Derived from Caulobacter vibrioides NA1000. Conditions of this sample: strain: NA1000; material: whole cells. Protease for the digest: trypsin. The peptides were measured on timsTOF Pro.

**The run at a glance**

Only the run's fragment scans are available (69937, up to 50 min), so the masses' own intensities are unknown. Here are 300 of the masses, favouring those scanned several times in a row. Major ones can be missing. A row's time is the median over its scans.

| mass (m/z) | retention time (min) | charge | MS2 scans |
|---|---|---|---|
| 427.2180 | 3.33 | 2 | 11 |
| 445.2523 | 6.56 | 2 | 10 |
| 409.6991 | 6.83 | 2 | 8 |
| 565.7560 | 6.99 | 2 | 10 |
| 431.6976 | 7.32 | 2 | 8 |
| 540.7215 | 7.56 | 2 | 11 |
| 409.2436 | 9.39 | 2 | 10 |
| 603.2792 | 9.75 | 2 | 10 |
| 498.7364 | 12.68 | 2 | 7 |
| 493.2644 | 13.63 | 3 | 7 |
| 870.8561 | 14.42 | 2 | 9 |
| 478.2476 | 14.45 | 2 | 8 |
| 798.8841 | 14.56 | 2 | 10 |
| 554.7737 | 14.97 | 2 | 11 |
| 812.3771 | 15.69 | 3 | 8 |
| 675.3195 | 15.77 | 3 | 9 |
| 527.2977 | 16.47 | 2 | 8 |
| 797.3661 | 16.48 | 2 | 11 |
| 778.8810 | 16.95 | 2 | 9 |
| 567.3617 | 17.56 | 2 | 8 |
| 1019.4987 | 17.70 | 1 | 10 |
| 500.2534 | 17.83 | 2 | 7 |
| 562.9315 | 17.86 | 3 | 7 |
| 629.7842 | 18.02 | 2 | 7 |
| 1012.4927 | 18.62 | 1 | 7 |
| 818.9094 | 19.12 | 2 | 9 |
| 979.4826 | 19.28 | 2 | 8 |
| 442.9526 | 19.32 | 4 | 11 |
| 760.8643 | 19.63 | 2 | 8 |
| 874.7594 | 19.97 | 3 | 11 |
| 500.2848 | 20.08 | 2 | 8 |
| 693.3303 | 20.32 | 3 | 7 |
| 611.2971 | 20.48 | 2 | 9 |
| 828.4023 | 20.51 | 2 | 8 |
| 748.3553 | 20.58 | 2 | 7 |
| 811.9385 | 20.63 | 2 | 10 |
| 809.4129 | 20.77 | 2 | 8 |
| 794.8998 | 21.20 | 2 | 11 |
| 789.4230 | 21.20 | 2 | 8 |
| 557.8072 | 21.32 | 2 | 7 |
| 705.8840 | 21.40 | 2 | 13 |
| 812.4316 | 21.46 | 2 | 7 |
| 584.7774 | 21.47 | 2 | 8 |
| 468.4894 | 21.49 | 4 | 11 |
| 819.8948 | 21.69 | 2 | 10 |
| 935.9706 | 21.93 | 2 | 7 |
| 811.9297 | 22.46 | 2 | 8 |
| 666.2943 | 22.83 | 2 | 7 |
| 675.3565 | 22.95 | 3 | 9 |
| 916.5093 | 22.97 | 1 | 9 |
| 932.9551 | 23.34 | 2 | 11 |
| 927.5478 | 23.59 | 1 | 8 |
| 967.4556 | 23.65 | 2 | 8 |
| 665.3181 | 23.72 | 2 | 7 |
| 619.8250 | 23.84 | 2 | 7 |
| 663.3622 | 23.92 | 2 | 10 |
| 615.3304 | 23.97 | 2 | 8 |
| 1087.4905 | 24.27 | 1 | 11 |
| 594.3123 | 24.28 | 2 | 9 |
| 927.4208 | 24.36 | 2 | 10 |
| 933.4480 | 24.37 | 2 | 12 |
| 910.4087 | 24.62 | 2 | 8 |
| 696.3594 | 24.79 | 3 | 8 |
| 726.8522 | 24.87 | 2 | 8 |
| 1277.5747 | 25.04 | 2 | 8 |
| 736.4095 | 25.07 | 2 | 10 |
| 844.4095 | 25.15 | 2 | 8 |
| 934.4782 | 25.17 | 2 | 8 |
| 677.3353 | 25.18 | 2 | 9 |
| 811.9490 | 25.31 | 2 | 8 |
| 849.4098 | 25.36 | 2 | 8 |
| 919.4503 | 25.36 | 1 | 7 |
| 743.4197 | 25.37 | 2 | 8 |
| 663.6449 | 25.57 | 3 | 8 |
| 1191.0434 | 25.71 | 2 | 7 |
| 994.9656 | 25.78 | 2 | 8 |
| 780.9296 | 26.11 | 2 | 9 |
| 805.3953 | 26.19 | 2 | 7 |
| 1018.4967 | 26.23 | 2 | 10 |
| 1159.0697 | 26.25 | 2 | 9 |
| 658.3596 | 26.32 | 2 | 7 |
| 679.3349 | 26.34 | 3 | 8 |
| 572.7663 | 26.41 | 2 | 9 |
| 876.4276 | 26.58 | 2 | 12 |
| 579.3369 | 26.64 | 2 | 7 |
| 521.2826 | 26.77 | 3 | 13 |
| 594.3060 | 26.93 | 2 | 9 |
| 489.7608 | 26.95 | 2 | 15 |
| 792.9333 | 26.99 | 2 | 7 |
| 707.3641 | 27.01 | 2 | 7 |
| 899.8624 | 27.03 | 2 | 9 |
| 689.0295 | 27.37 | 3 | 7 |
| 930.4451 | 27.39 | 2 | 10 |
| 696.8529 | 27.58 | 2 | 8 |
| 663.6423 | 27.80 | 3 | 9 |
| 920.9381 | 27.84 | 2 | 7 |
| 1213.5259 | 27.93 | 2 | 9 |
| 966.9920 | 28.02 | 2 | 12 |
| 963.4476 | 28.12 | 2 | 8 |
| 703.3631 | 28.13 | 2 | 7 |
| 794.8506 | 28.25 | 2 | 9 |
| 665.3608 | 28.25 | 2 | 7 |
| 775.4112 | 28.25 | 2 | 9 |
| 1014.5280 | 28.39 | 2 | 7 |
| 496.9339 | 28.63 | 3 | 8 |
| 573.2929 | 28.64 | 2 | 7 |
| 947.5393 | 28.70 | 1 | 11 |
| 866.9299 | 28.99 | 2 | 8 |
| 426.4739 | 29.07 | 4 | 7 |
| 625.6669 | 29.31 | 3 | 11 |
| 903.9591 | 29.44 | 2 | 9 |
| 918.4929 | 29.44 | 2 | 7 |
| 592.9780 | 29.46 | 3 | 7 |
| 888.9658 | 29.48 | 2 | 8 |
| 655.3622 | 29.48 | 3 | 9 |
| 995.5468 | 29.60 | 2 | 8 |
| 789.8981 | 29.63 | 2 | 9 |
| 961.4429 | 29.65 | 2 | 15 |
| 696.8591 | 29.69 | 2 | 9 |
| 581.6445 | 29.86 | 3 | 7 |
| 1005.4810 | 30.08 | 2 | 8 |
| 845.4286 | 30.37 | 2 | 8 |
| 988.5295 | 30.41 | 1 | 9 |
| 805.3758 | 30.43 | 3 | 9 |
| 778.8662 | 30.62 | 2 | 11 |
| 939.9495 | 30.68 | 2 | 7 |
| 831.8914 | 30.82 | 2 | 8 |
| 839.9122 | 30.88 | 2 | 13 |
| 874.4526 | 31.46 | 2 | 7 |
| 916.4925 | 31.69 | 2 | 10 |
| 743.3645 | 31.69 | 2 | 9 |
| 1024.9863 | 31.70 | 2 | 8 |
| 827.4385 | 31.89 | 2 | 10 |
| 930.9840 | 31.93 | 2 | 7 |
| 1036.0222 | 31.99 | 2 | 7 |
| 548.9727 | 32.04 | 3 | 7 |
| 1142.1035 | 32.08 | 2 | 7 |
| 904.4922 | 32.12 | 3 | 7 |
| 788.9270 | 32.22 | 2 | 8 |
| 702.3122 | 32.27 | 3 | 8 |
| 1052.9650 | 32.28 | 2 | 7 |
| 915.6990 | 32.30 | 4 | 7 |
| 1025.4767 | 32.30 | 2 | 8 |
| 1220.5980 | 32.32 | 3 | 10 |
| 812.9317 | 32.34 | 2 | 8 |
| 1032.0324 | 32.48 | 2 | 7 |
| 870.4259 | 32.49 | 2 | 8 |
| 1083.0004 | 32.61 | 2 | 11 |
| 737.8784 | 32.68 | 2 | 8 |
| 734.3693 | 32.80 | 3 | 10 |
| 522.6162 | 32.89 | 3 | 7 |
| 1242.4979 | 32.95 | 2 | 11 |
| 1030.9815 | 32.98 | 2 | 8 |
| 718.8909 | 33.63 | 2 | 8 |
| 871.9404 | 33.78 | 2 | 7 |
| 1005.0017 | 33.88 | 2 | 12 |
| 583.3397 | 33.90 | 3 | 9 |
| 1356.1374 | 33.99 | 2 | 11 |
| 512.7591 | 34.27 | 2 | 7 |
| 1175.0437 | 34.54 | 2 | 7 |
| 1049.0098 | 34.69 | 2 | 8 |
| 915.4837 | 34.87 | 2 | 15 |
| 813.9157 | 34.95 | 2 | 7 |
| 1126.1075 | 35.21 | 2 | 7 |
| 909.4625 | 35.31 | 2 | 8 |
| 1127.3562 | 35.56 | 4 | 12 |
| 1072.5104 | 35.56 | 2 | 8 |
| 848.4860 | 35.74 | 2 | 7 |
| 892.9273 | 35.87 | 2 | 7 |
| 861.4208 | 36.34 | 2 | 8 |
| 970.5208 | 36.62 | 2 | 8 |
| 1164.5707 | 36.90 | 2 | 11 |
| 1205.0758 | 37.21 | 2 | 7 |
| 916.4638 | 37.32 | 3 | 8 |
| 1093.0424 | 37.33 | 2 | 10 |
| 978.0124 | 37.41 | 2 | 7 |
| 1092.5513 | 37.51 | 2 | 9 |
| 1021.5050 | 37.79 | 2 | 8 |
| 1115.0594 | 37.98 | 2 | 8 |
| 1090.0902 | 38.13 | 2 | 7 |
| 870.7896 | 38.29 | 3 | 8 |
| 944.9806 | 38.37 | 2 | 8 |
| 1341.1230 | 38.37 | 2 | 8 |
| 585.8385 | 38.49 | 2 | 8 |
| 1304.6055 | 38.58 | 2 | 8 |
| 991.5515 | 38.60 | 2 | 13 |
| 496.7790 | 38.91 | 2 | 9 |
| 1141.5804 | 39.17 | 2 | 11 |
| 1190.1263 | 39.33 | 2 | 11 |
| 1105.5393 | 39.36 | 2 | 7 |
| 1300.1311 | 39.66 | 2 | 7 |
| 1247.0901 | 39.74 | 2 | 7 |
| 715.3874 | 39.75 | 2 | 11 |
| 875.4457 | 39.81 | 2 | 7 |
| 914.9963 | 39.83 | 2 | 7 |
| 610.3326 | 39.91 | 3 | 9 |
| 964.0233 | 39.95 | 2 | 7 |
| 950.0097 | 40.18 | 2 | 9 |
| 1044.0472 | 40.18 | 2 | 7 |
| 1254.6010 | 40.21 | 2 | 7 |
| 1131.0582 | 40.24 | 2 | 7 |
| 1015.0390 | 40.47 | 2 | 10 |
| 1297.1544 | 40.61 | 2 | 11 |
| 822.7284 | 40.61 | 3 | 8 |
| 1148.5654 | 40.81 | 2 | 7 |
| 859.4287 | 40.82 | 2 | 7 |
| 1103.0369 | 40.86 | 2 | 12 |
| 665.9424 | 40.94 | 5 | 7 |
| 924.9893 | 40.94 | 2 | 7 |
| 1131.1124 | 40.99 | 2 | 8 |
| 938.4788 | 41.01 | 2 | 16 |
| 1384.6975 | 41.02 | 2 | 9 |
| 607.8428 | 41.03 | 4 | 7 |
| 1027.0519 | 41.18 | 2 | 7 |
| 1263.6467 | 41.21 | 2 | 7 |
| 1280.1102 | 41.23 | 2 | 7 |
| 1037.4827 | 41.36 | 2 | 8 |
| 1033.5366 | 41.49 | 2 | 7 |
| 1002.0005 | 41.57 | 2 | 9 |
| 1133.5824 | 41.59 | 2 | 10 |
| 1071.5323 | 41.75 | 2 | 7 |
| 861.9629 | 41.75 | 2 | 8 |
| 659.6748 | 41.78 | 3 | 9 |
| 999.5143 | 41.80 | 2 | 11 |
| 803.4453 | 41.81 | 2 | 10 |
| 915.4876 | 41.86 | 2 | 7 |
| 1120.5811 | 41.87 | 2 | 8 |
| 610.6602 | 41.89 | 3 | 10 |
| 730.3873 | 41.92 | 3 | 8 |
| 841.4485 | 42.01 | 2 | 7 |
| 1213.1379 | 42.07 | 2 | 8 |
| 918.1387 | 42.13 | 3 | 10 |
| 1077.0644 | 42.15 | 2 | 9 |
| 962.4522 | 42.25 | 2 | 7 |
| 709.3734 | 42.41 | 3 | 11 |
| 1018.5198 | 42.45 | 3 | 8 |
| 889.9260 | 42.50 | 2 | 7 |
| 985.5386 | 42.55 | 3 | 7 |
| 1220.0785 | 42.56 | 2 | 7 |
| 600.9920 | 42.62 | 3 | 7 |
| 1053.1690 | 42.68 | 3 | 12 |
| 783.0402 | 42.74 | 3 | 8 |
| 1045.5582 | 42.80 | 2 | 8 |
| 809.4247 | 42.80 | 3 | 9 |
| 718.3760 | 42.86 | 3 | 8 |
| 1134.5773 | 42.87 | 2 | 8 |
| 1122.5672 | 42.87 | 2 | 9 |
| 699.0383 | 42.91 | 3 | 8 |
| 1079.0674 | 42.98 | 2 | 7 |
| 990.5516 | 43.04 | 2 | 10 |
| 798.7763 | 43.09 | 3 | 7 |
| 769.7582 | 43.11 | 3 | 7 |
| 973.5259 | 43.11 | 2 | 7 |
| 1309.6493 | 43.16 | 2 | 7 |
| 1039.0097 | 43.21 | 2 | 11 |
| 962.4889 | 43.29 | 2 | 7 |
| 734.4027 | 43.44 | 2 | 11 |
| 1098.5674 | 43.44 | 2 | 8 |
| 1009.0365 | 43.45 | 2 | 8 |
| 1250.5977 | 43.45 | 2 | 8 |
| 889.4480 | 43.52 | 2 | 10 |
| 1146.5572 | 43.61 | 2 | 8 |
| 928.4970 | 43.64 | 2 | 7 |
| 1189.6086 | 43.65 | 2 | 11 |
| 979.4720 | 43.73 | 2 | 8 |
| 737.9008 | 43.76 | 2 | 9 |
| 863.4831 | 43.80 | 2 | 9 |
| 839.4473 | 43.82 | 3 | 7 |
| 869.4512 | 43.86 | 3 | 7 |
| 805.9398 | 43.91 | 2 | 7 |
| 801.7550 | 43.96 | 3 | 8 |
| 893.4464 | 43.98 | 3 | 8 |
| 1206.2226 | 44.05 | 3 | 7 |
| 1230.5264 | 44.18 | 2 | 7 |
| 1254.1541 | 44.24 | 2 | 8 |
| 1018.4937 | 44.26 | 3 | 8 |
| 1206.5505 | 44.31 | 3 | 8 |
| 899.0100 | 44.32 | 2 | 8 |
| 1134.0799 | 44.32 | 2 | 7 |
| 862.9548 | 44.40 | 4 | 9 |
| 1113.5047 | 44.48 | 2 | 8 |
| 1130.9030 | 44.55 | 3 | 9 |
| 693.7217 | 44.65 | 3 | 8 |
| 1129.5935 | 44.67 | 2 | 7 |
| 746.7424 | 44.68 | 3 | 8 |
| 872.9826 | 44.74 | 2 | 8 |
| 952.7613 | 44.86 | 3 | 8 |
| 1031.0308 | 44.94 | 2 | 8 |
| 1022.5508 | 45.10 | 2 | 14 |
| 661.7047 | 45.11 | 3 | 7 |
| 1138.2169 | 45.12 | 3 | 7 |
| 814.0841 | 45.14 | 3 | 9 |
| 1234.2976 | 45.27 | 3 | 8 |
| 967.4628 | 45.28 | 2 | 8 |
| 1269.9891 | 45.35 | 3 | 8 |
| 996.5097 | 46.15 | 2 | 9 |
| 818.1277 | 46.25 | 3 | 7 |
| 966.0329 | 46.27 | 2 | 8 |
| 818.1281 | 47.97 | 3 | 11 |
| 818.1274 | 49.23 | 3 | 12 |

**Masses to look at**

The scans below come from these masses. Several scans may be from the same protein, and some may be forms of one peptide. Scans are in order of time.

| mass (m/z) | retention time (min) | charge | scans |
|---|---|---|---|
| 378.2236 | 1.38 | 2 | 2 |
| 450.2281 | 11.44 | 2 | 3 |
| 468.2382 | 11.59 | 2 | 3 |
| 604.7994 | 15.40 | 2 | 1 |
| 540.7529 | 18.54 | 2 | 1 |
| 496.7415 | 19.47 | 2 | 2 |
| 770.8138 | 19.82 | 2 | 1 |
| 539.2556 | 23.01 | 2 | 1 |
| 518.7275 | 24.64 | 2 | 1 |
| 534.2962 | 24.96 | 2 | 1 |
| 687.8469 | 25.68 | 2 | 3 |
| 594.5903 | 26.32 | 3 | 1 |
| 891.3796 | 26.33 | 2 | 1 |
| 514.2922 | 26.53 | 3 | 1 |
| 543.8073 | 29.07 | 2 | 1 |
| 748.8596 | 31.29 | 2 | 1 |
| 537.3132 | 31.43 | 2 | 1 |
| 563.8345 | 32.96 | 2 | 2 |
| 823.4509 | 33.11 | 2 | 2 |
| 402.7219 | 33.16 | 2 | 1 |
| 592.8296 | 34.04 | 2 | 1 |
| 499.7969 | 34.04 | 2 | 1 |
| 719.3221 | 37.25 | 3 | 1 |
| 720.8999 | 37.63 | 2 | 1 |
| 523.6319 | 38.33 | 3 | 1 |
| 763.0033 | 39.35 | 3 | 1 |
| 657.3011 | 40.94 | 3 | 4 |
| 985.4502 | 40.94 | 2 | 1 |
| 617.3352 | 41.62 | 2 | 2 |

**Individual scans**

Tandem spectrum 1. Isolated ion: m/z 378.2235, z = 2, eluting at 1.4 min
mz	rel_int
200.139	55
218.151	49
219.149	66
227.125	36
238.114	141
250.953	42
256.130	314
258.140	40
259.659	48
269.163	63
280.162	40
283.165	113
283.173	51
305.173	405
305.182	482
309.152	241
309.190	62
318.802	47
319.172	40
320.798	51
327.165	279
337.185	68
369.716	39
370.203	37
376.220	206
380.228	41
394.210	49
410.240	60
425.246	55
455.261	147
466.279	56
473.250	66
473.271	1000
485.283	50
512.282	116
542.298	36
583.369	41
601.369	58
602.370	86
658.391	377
Fragment annotation:
200.14  y2-H2O
218.15  y2
256.13  internal-PAS
283.17  b3
305.17  b7++
305.18  y3
327.17  internal-PASA
369.72  p-NH3++
376.22  y4
380.23  b4
455.26  y5-H2O
473.27  y5
601.37  y6
658.39  y7
Interpretation: PGKPASAK
ID confidence: 99%

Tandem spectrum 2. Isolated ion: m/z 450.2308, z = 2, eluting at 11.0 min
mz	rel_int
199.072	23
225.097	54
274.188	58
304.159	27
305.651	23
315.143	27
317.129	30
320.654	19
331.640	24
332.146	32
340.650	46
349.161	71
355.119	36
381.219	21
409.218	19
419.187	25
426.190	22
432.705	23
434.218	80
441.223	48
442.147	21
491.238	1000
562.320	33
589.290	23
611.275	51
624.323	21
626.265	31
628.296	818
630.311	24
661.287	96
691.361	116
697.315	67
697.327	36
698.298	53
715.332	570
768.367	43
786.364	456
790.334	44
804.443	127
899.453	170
Fragment annotation:
225.10  internal-SH
274.19  y2
317.13  internal-GC(+57.02)V
349.16  y6-H2O++
355.12  internal-HGC(+57.02)
409.22  b4
434.22  y3
441.22  p-H2O++
442.15  internal-SHGC(+57.02)
491.24  y4
611.28  y5-NH3
626.27  b6
628.30  y5
697.32  y6-H2O
698.30  y6-NH3
715.33  y6
786.36  y7
899.45  p
Interpretation: LASHGC(+57.02)VR
ID confidence: 99%

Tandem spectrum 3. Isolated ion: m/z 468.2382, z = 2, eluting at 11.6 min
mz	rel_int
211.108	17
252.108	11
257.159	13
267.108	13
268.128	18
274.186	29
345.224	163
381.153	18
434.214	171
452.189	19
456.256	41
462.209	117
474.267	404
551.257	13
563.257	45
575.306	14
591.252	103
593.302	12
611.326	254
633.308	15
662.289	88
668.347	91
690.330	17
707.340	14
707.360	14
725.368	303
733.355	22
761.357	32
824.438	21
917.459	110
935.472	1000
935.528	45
Fragment annotation:
211.11  b2
252.11  internal-GGH
257.16  y2-NH3
267.11  internal-HE
268.13  b3
274.19  y2
345.22  y3
381.15  internal-GGHE
434.21  a5
456.26  y4-H2O
462.21  b5
474.27  y4
563.26  a6
591.25  b6
611.33  y5
662.29  b7
668.35  y6
707.36  y7-H2O
725.37  y7
761.36  b8
824.44  y8
935.47  p
Interpretation: (-18.01)-EVGGHEAVR
ID confidence: 85%
Runners-up: none of these - 15%

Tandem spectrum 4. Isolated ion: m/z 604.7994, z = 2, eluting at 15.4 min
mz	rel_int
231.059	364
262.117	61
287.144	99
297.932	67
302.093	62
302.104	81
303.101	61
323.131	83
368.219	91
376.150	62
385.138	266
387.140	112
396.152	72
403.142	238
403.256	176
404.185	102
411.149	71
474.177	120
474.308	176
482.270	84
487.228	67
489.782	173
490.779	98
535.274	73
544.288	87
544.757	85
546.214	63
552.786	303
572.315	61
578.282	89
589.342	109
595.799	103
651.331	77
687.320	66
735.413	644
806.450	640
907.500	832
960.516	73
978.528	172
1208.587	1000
Fragment annotation:
231.06  b2
262.12  internal-FN
302.10  b3
385.14  b4-H2O
403.14  b4
474.18  b5
474.31  y4
595.80  p-H2O++
735.41  y6
806.45  y7
907.50  y8
960.52  y9-H2O
978.53  y9
1208.59  p
Interpretation: DDATAFNAQKK
ID confidence: 99%

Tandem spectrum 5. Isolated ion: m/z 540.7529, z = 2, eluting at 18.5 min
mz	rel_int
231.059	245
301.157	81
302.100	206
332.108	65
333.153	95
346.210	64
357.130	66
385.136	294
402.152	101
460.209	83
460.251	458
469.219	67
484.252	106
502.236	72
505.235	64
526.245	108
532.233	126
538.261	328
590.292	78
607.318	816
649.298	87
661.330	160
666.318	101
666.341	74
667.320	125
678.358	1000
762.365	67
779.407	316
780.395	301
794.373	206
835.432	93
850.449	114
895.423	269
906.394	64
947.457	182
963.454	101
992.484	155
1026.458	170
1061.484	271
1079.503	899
Relative to scan 4, the neutral mass is about 128.09 Da lighter. Recurring here: that scan's b2 and b3. Moved by the same mass: that scan's y4 to 346.21 (y3 here), y6 to 607.32 (y5 here), y7 to 678.36 (y6 here), y8 to 779.41 (y7 here), y9 to 850.45 (y8 here).
Fragment annotation:
231.06  b2
302.10  b3
346.21  y3
385.14  b4-H2O
460.25  y4
532.23  p-NH3++
590.29  y5-NH3
607.32  y5
661.33  y6-NH3
678.36  y6
779.41  y7
850.45  y8
947.46  y9-H2O
Interpretation: DDATAFNAQK
ID confidence: 99%

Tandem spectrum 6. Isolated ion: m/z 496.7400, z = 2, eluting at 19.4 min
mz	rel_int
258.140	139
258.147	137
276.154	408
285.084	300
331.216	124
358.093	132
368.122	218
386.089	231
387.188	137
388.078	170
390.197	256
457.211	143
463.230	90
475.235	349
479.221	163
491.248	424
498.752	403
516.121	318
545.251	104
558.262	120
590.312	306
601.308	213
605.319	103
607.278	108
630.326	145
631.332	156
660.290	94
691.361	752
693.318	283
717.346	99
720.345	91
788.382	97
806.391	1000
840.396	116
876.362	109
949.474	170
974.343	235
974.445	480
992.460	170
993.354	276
Fragment annotation:
258.15  y2-H2O
276.15  y2
390.20  y3
491.25  y4
590.31  y5
691.36  y6
788.38  y7-H2O
806.39  y7
992.46  p
Interpretation: WDTVTNEK
ID confidence: 99%

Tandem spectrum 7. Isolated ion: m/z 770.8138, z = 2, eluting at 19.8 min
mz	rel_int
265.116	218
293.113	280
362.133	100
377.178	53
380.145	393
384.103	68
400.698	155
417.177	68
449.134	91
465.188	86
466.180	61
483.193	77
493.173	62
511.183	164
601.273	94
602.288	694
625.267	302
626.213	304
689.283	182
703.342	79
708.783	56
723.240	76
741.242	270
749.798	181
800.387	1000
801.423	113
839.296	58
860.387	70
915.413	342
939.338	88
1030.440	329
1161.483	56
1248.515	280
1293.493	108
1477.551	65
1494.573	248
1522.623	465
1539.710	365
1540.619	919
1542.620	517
Fragment annotation:
265.12  a2
293.11  b2
362.13  b3-H2O
377.18  y3
380.15  b3
400.70  y7++
449.13  internal-SMDD
483.19  a4
493.17  b4-H2O
511.18  b4
602.29  y5
626.21  b5
689.28  y12++
703.34  y6
741.24  b6
800.39  y7
915.41  y8
939.34  b8
1030.44  y9
1161.48  y10
1248.52  y11
1540.62  p
Interpretation: YESMDDPTPQSDR
ID confidence: 99%

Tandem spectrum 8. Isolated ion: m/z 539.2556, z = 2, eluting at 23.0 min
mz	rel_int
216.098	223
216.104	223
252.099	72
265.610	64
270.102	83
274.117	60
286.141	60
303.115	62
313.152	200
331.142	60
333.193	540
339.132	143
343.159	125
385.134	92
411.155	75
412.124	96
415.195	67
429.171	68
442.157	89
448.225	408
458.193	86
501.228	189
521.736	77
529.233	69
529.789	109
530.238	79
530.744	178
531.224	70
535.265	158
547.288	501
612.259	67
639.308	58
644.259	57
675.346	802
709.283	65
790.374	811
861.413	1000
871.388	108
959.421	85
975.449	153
Fragment annotation:
216.10  b2
286.14  internal-AVD
333.19  y2
343.16  internal-DGAV
385.13  b4-NH3
442.16  b5-NH3
530.24  p-NH3++
530.74  p-NH3++ M+1
547.29  y4
612.26  b7-NH3
675.35  y6
790.37  y7
861.41  y8
975.45  y9
Interpretation: TNADGAVDWK at M+1
ID confidence: 90%

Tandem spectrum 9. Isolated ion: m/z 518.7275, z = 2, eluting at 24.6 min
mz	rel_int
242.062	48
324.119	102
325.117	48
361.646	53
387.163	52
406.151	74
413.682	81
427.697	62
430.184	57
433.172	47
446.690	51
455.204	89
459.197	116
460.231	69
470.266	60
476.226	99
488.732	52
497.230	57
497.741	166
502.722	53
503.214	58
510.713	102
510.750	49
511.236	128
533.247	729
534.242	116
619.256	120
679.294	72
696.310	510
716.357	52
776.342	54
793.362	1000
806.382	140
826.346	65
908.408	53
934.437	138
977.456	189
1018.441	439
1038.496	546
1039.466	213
Fragment annotation:
324.12  b3-NH3
433.17  internal-DPYG
459.20  y3-NH3
476.23  y3
533.25  y4
619.26  internal-PYGWD
679.29  y5-NH3
696.31  y5
776.34  y6-NH3
793.36  y6
Interpretation: QDPYGWDR
ID confidence: 99%

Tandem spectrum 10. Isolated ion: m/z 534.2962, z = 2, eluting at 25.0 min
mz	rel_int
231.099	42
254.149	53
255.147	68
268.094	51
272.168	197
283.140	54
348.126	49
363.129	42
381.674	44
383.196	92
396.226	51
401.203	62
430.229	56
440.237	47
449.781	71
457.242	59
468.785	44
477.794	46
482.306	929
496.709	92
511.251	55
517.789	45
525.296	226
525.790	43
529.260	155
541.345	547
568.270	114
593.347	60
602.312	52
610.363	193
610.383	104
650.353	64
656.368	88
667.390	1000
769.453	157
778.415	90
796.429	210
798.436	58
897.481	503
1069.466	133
Fragment annotation:
231.10  internal-TE
254.15  b3-H2O
255.15  y2-NH3
272.17  y2
283.14  internal-GQP
383.20  b4-H2O
396.23  internal-GQPL
401.20  b4
440.24  y8-H2O++
482.31  y4
525.30  p-H2O++
525.79  p-NH3++
568.27  b6-H2O
593.35  y5-NH3
610.36  y5
650.35  y6-NH3
667.39  y6
778.42  b8-H2O
796.43  b8
897.48  y8
Interpretation: GLTEGQPLPR
ID confidence: 99%

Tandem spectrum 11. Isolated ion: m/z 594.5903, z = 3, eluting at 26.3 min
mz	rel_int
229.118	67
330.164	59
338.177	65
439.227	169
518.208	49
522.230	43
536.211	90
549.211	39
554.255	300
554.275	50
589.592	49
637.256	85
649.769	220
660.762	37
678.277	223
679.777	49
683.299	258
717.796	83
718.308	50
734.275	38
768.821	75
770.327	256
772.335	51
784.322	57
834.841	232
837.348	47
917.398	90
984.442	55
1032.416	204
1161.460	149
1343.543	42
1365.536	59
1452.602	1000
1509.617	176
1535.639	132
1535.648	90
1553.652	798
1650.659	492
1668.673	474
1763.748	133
Fragment annotation:
229.12  b2
330.16  b3
338.18  y2
439.23  y3
536.21  internal-PGHED
554.26  y4
649.77  y10++
678.28  y11++
683.30  y5
717.80  y12-H2O++
768.82  y13-NH3++
770.33  y6
834.84  y14++
917.40  y7
1032.42  y8
1161.46  y9
1343.54  b12
1452.60  y12
1535.64  y13-H2O
1553.65  y13
1650.66  y14-H2O
1668.67  y14
Interpretation: LDTPGHEDFSEDTYR
ID confidence: 99%

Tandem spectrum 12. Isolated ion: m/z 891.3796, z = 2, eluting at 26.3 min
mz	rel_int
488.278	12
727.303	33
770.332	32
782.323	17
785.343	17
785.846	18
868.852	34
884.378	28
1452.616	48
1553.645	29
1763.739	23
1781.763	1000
Same neutral mass as scan 11, in a different charge state and at about the same time. The peaks in common include scan 11's y6, y12 and y13.
Fragment annotation:
770.33  y6
1452.62  y12
1553.65  y13
1781.76  p
Interpretation: LDTPGHEDFSEDTYR
ID confidence: 60%
Runners-up: none of these - 40%

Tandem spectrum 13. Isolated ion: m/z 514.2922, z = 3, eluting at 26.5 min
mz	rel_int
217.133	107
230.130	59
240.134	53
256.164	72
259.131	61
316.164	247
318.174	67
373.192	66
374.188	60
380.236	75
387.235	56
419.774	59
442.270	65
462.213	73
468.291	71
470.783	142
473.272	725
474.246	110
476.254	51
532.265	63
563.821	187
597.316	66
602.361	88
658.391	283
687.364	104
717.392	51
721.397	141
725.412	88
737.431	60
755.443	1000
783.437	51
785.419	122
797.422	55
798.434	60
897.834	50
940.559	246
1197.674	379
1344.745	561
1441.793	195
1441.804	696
Fragment annotation:
316.16  internal-PFA
442.27  y9++
462.21  internal-FAWG
470.78  y10++
473.27  y5
563.82  y11++
658.39  y7
687.36  internal-PFAWGK
721.40  y14++
737.43  y8-H2O
755.44  y8
940.56  y10
1197.67  y12
1344.75  y13
1441.79  y14
Interpretation: VPFAWGKPGKPASAK
ID confidence: 99%

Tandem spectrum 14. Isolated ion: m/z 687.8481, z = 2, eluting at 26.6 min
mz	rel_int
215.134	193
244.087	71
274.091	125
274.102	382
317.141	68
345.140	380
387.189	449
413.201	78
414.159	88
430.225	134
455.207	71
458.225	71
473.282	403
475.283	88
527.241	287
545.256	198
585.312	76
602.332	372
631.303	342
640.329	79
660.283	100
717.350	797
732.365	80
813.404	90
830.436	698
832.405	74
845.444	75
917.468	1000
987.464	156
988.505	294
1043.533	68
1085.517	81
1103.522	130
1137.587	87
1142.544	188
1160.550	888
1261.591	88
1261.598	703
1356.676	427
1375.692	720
Fragment annotation:
274.10  internal-TGD
345.14  internal-TGDA
387.19  b4
458.23  b5
473.28  y4
527.24  b6-H2O
545.26  b6
602.33  y5
631.30  y12++
640.33  b7-H2O
717.35  y6
813.40  y7-NH3
830.44  y7
917.47  y8
988.51  y9
1085.52  y10-H2O
1103.52  y10
1142.54  y11-H2O
1160.55  y11
1261.60  y12
Interpretation: ITGDASLDEGQLR
ID confidence: 99%

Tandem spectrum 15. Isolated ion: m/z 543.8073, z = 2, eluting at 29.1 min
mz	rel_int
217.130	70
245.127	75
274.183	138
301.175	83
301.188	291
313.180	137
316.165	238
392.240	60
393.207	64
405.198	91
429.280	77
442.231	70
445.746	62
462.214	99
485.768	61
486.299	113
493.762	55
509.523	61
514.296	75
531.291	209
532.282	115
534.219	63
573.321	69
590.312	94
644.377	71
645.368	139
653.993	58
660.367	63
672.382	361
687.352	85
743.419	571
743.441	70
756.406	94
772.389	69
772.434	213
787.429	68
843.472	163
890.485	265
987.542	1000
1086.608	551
Against scan 13, the neutral mass is about 454.25 Da lighter. Moved by the same mass: scan 13's y8 to 301.19 (y3 here), y10 to 486.30 (y5 here), y12 to 743.42 (y7 here), y13 to 890.49 (y8 here), y14 to 987.54 (y9 here).
Fragment annotation:
245.13  internal-PF
301.19  y3
316.17  internal-PFA
429.28  y4
445.75  y8++
462.21  internal-FAWG
486.30  y5
672.38  y6
743.42  y7
890.49  y8
987.54  y9
1086.61  p
Interpretation: VPFAWGKPGK
ID confidence: 99%
Likely interfering peptide: ELAQLGAEVR (2+, m/z 543.30): b4 442.23, y5 531.29, y7 772.43, y8 843.47

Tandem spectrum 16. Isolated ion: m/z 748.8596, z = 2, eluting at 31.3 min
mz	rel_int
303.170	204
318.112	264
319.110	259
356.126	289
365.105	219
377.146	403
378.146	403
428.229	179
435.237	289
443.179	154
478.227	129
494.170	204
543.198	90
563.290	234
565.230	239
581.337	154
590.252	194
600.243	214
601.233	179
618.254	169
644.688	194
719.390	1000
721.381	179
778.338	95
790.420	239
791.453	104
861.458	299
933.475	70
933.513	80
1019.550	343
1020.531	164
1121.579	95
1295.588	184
Fragment annotation:
377.15  b3
435.24  y3
563.29  y4
565.23  b5
618.25  b6-H2O
719.39  y6
778.34  b8
790.42  y7
861.46  y8
Interpretation: NDFTSAAAGVQYPR
ID confidence: 99%

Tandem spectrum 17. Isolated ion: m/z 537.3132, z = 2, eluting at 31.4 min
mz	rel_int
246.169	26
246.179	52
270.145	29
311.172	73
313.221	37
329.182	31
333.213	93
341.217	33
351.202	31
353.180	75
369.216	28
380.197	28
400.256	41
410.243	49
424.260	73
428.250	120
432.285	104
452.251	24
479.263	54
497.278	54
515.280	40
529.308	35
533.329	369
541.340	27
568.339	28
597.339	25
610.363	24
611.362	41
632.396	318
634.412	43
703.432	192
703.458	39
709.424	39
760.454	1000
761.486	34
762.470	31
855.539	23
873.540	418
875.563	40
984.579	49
Fragment annotation:
246.18  y2
329.18  internal-GAVT
333.21  y3
341.22  internal-LGAV
353.18  b4-H2O
432.29  y4
533.33  y5
632.40  y6
703.43  y7
760.45  y8
873.54  y9
984.58  y10-H2O
Interpretation: AELGAVTVSVK
ID confidence: 99%

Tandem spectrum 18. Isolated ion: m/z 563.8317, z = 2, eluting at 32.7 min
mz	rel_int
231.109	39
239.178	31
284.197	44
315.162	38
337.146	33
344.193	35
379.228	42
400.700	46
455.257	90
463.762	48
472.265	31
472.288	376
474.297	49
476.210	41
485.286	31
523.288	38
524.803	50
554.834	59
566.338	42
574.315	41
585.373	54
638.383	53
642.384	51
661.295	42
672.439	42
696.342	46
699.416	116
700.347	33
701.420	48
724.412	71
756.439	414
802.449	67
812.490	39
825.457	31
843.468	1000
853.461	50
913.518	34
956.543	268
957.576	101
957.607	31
Fragment annotation:
284.20  b3
455.26  y4-NH3
472.29  y4
554.83  p-H2O++
585.37  y5
642.38  y6
699.42  y7
756.44  y8
825.46  y9-H2O
843.47  y9
956.54  y10
Interpretation: AVLSGGGLPTVR
ID confidence: 99%

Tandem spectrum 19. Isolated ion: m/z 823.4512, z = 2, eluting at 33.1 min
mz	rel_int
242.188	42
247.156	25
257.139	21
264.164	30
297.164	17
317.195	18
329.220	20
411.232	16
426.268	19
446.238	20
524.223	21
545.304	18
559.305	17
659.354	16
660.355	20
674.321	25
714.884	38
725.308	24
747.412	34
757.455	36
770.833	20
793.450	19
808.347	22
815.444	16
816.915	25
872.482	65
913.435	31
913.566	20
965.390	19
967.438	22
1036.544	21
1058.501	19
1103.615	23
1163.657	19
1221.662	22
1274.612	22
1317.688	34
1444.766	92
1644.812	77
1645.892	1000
Fragment annotation:
317.20  y3
329.22  b3
426.27  b4
446.24  y4
545.30  y5
659.35  y12++
714.88  y13-NH3++
757.46  y7
872.48  y8
1317.69  y12
1645.89  p
Interpretation: SLKPGQYN(+0.98)LVVEAAR
ID confidence: 80%
Runners-up: none of these - 20%

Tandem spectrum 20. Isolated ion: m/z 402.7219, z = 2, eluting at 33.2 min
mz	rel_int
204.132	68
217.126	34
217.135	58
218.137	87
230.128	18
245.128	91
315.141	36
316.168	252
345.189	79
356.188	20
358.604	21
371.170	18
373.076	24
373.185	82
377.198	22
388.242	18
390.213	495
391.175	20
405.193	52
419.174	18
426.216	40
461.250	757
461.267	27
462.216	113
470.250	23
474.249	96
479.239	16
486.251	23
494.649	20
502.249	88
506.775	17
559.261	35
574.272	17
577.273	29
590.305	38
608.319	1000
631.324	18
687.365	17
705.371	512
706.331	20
Compared with scan 15, this peptide measures about 282.17 Da lighter. Moved by the same mass: scan 15's y5 to 204.13 (y2 here), y6 to 390.21 (y3 here), y7 to 461.25 (y4 here), y8 to 608.32 (y5 here), y9 to 705.37 (y6 here).
Fragment annotation:
204.13  y2
217.14  internal-PF-CO
245.13  internal-PF
373.19  y3-NH3
390.21  y3
405.19  internal-FAW
461.25  y4
559.26  internal-PFAWG
608.32  y5
705.37  y6
Interpretation: VPFAWGK
ID confidence: 99%

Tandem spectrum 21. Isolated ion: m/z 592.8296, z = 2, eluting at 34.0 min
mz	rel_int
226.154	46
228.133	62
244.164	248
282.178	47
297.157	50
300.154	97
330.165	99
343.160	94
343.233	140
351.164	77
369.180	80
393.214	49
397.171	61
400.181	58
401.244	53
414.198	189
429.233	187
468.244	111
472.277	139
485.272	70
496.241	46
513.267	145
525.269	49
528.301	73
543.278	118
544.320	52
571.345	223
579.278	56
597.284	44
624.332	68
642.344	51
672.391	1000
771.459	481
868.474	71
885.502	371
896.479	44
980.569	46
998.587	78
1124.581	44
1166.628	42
Fragment annotation:
226.15  y2-H2O
228.13  internal-LN
244.16  y2
300.15  b3
330.17  internal-TVE
343.16  internal-DLN
343.23  y3
397.17  b4-NH3
414.20  b4
429.23  internal-VTVE
472.28  y4
485.27  a5
496.24  b5-NH3
513.27  b5
571.35  y5
597.28  b6-NH3
672.39  y6
771.46  y7
868.47  y8-NH3
885.50  y8
980.57  y9-H2O
998.59  y9
Interpretation: ADLNVTVEVPK
ID confidence: 99%

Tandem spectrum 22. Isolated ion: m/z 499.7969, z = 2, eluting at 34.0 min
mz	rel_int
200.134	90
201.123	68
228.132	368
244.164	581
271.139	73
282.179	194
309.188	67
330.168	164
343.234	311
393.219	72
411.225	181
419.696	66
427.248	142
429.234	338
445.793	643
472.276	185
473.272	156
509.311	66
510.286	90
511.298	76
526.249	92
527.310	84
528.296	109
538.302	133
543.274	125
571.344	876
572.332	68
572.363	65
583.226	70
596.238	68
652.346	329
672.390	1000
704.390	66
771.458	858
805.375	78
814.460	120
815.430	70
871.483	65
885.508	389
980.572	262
Compared with scan 21, the neutral mass is about 186.07 Da lighter. The peaks in common include scan 21's y2, y3, y4, y5, y6, y7 and y8. Shifted by that mass: that scan's b4 to 228.13 (b2 here).
Fragment annotation:
201.12  internal-VT
228.13  b2
244.16  y2
309.19  b3-H2O
343.23  y3
411.23  b4-NH3
429.23  internal-VTVE
472.28  y4
509.31  b5-H2O
510.29  b5-NH3
527.31  b5
571.34  y5
672.39  y6
771.46  y7
885.51  y8
Interpretation: LNVTVEVPK
ID confidence: 99%

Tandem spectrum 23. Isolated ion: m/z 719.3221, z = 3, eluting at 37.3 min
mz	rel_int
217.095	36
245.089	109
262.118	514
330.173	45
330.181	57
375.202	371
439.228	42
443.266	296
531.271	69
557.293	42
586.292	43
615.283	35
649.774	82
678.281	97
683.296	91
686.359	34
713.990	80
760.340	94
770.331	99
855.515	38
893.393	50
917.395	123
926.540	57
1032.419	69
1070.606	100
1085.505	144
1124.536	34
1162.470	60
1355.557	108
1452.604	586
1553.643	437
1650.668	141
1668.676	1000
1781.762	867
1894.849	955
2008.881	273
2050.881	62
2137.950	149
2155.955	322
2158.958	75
Compared with scan 11, the neutral mass is about 374.20 Da heavier. The peaks in common include that scan's y6, y7, y8, y10++, y11++, y12, y13 and y14.
Fragment annotation:
245.09  b2-NH3
262.12  b2
375.20  b3
439.23  y3
586.29  b5-NH3
649.77  y10++
678.28  y11++
683.30  y5
686.36  b6-H2O
770.33  y6
917.40  y7
1032.42  y8
1124.54  b10
1355.56  y11
1452.60  y12
1553.64  y13
1650.67  y14-H2O
1668.68  y14
1781.76  y15
1894.85  y16
2008.88  y17
2155.96  p
Interpretation: FNLLDTPGHEDFSEDTYR
ID confidence: 99%

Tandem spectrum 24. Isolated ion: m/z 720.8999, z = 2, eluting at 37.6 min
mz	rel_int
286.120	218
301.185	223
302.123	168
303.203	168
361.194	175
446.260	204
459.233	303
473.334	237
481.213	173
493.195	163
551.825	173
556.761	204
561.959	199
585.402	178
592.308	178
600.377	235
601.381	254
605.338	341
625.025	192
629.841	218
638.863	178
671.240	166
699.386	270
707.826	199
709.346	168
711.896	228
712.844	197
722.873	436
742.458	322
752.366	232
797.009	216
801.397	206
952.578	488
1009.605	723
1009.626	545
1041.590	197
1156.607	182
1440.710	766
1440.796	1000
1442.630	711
Fragment annotation:
286.12  b3-H2O
600.38  y5
711.90  p-H2O++
742.46  y7
752.37  b8-H2O
952.58  y9
1009.61  y10
1440.80  p
Interpretation: MTAQGPLAAQLALR
ID confidence: 90%

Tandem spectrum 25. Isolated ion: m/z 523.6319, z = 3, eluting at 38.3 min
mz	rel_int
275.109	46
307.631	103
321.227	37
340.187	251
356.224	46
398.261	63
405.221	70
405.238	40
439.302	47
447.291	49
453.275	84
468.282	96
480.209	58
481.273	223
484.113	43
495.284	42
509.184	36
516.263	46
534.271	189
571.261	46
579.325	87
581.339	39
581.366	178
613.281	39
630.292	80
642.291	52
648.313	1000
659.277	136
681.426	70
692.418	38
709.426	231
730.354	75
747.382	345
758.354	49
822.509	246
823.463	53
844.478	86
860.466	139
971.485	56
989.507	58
Fragment annotation:
340.19  internal-PIE
468.28  internal-KPIE
516.26  y4-H2O
534.27  y4
648.31  y5
681.43  a6
709.43  b6
730.35  y6-NH3
747.38  y6
822.51  b7
860.47  y7
989.51  y8
Interpretation: LQKPIELVNEVMR
ID confidence: 99%

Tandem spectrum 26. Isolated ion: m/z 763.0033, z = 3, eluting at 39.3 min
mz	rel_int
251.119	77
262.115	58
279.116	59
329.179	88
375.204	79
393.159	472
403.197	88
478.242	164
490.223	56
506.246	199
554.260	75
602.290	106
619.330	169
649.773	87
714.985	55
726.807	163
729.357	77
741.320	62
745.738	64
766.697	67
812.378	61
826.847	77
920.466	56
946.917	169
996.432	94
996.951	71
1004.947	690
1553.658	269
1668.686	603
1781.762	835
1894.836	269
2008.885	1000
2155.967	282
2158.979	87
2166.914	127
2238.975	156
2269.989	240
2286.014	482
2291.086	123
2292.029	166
Relative to scan 23, the neutral mass is about 131.04 Da heavier. The peaks in common include scan 23's y10++, y13, y14, y15, y16 and y17. Moved by the same mass: scan 23's b2 to 393.16 (b3 here), b3 to 506.25 (b4 here).
Fragment annotation:
251.12  a2
279.12  b2
375.20  internal-FNL
393.16  b3
506.25  b4
554.26  y4
619.33  b5
649.77  y10++
726.81  y12++
996.43  y17-NH3++
1004.95  y17++
1553.66  y13
1668.69  y14
1781.76  y15
1894.84  y16
2008.89  y17
2155.97  y18
Interpretation: MFNLLDTPGHEDFSEDTYR
ID confidence: 99%

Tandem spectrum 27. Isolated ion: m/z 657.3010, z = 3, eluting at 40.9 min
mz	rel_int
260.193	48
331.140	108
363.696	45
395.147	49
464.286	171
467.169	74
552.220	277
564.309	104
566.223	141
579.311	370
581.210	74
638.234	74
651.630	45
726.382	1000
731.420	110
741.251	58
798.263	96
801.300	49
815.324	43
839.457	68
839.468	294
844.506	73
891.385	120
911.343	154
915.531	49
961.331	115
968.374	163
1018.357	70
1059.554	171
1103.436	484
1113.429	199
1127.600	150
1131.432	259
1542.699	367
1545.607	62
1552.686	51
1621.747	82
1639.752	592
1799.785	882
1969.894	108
Fragment annotation:
260.19  y2
331.14  b3
363.70  y6++
395.15  internal-C(+57.02)PH
464.29  y4
566.22  b10++
579.31  y5
581.21  internal-PHC(+57.02)GE
638.23  internal-PHC(+57.02)GEG
651.63  p-NH3+++
726.38  y6
839.47  y7
891.39  y15-H2O++
911.34  b8
968.37  b9
1059.55  y9
1103.44  a10
1113.43  b10-H2O
1131.43  b10
1542.70  y13
1545.61  b14-H2O
1621.75  y14-H2O
1639.75  y14
1799.79  y15
1969.89  p
Interpretation: GLC(+57.02)PHC(+57.02)GEGYLFDGFLK
ID confidence: 99%
Likely interfering peptide: VHAPVLNIPDIQSEIVAR (3+, m/z 657.70): b7 731.42, b8 844.51, y8 915.53, y10 1127.60

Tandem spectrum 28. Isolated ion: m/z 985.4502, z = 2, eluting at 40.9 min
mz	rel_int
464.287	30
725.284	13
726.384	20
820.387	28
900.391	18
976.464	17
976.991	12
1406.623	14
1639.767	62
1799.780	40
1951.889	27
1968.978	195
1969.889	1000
The same neutral mass as scan 27, in a different charge state and at about the same time. Shared peaks include that scan's y4, y6, y14 and y15.
Fragment annotation:
464.29  y4
725.28  b6
726.38  y6
820.39  y14++
900.39  y15++
976.46  p-H2O++
1639.77  y14
1799.78  y15
1969.89  p
Interpretation: GLC(+57.02)PHC(+57.02)GEGYLFDGFLK
ID confidence: 90%

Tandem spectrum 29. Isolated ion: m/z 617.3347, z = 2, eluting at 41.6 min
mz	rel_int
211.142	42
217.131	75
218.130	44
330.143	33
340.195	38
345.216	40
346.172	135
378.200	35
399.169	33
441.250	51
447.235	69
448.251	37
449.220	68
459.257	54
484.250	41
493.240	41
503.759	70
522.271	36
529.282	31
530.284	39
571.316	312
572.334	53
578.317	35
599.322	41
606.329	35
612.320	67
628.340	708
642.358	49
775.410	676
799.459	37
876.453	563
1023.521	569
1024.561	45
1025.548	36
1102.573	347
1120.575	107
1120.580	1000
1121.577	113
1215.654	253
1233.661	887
Fragment annotation:
211.14  b2
346.17  internal-PFT
441.25  b4-H2O
459.26  b4
493.24  internal-PFTF
503.76  y9-NH3++
571.32  y5
606.33  b5
628.34  y6
775.41  y7
876.45  y8
1023.52  y9
1102.57  y10-H2O
1120.58  y10
1121.58  y10 M+1
1233.66  p
Interpretation: LPFTFGPEGLR
ID confidence: 99%

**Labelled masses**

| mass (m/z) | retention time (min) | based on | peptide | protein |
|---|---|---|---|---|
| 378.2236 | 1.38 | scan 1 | PGKPASAK | Periplasmic protein (A0A0H3CCI1) |
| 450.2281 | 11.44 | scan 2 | LASHGC(+57.02)VR | ldtD |
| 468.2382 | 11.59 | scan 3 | (-18.01)-EVGGHEAVR | Periplasmic protein (A0A0H3CCI1) |
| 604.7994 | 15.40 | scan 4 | DDATAFNAQKK | purC1 |
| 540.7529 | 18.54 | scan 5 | DDATAFNAQK | purC1 |
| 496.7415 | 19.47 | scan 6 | WDTVTNEK | purC1 |
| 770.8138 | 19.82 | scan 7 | YESMDDPTPQSDR | Sorbitol dehydrogenase (A0A0H3CDG6) |
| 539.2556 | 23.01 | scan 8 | TNADGAVDWK at M+1 | ptrB |
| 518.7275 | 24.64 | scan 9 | QDPYGWDR | ldtD |
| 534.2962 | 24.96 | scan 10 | GLTEGQPLPR | purC1 |
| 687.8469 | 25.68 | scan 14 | ITGDASLDEGQLR | DctA-YdbH superfamily protein (A0A0H3CCS4) |
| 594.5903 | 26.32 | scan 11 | LDTPGHEDFSEDTYR | prfC |
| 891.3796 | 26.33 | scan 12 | LDTPGHEDFSEDTYR (uncertain) | prfC, if the peptide is right |
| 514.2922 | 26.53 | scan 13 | VPFAWGKPGKPASAK | Periplasmic protein (A0A0H3CCI1) |
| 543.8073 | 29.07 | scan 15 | VPFAWGKPGK | Periplasmic protein (A0A0H3CCI1) |
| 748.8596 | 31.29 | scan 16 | NDFTSAAAGVQYPR | Uncharacterized protein (A0A0H3CE94) |
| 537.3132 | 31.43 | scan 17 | AELGAVTVSVK | Periplasmic protein (A0A0H3CCI1) |
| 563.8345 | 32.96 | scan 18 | AVLSGGGLPTVR | DctA-YdbH superfamily protein (A0A0H3CCS4) |
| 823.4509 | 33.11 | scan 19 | SLKPGQYN(+0.98)LVVEAAR (uncertain) | Periplasmic protein (A0A0H3CCI1), if the peptide is right |
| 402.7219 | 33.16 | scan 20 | VPFAWGK | Periplasmic protein (A0A0H3CCI1) |
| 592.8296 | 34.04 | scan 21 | ADLNVTVEVPK | Periplasmic protein (A0A0H3CCI1) |
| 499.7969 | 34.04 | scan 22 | LNVTVEVPK | Periplasmic protein (A0A0H3CCI1) |
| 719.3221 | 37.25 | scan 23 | FNLLDTPGHEDFSEDTYR | prfC |
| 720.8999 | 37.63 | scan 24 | MTAQGPLAAQLALR | DctA-YdbH superfamily protein (A0A0H3CCS4) |
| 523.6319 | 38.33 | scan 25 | LQKPIELVNEVMR | ldtD |
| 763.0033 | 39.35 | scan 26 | MFNLLDTPGHEDFSEDTYR | prfC |
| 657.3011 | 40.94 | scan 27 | GLC(+57.02)PHC(+57.02)GEGYLFDGFLK | Zinc-finger protein (A0A0H3CDH3) |
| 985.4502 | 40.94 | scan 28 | GLC(+57.02)PHC(+57.02)GEGYLFDGFLK | Zinc-finger protein (A0A0H3CDH3) |
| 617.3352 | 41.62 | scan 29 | LPFTFGPEGLR | DctA-YdbH superfamily protein (A0A0H3CCS4) |

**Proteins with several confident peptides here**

- Scans 1, 3, 13, 15, 17, 20, 21 and 22: 8 peptides of Periplasmic protein (CCNA_03156, A0A0H3CCI1). These scans cover residues 22-32, 135-158 and 161-171 of its 171 residues. Scan 19 may belong here too.
- Scans 2, 9 and 25: 3 peptides of L,D-transpeptidase LdtD (ldtD, A0A0H3C6Z6). These scans cover residues 417-437 and 486-493 of its 502 residues.
- Scans 4, 5, 6 and 10: 4 peptides of Phosphoribosylaminoimidazole-succinocarboxamide synthase 1 (purC1, Q9A5F9). These scans cover residues 31-41, 107-116 and 206-213 of its 252 residues.
- Scans 11, 23 and 26: 3 peptides of Peptide chain release factor 3 (prfC, A0A0H3C769). These scans cover residues 82-100 of its 534 residues. Scan 12 may belong here too.
- Scans 14, 18, 24 and 29: 4 peptides of DctA-YdbH superfamily protein (CCNA_03665, A0A0H3CCS4). These scans cover residues 183-195, 266-279, 535-546 and 916-926 of its 1079 residues.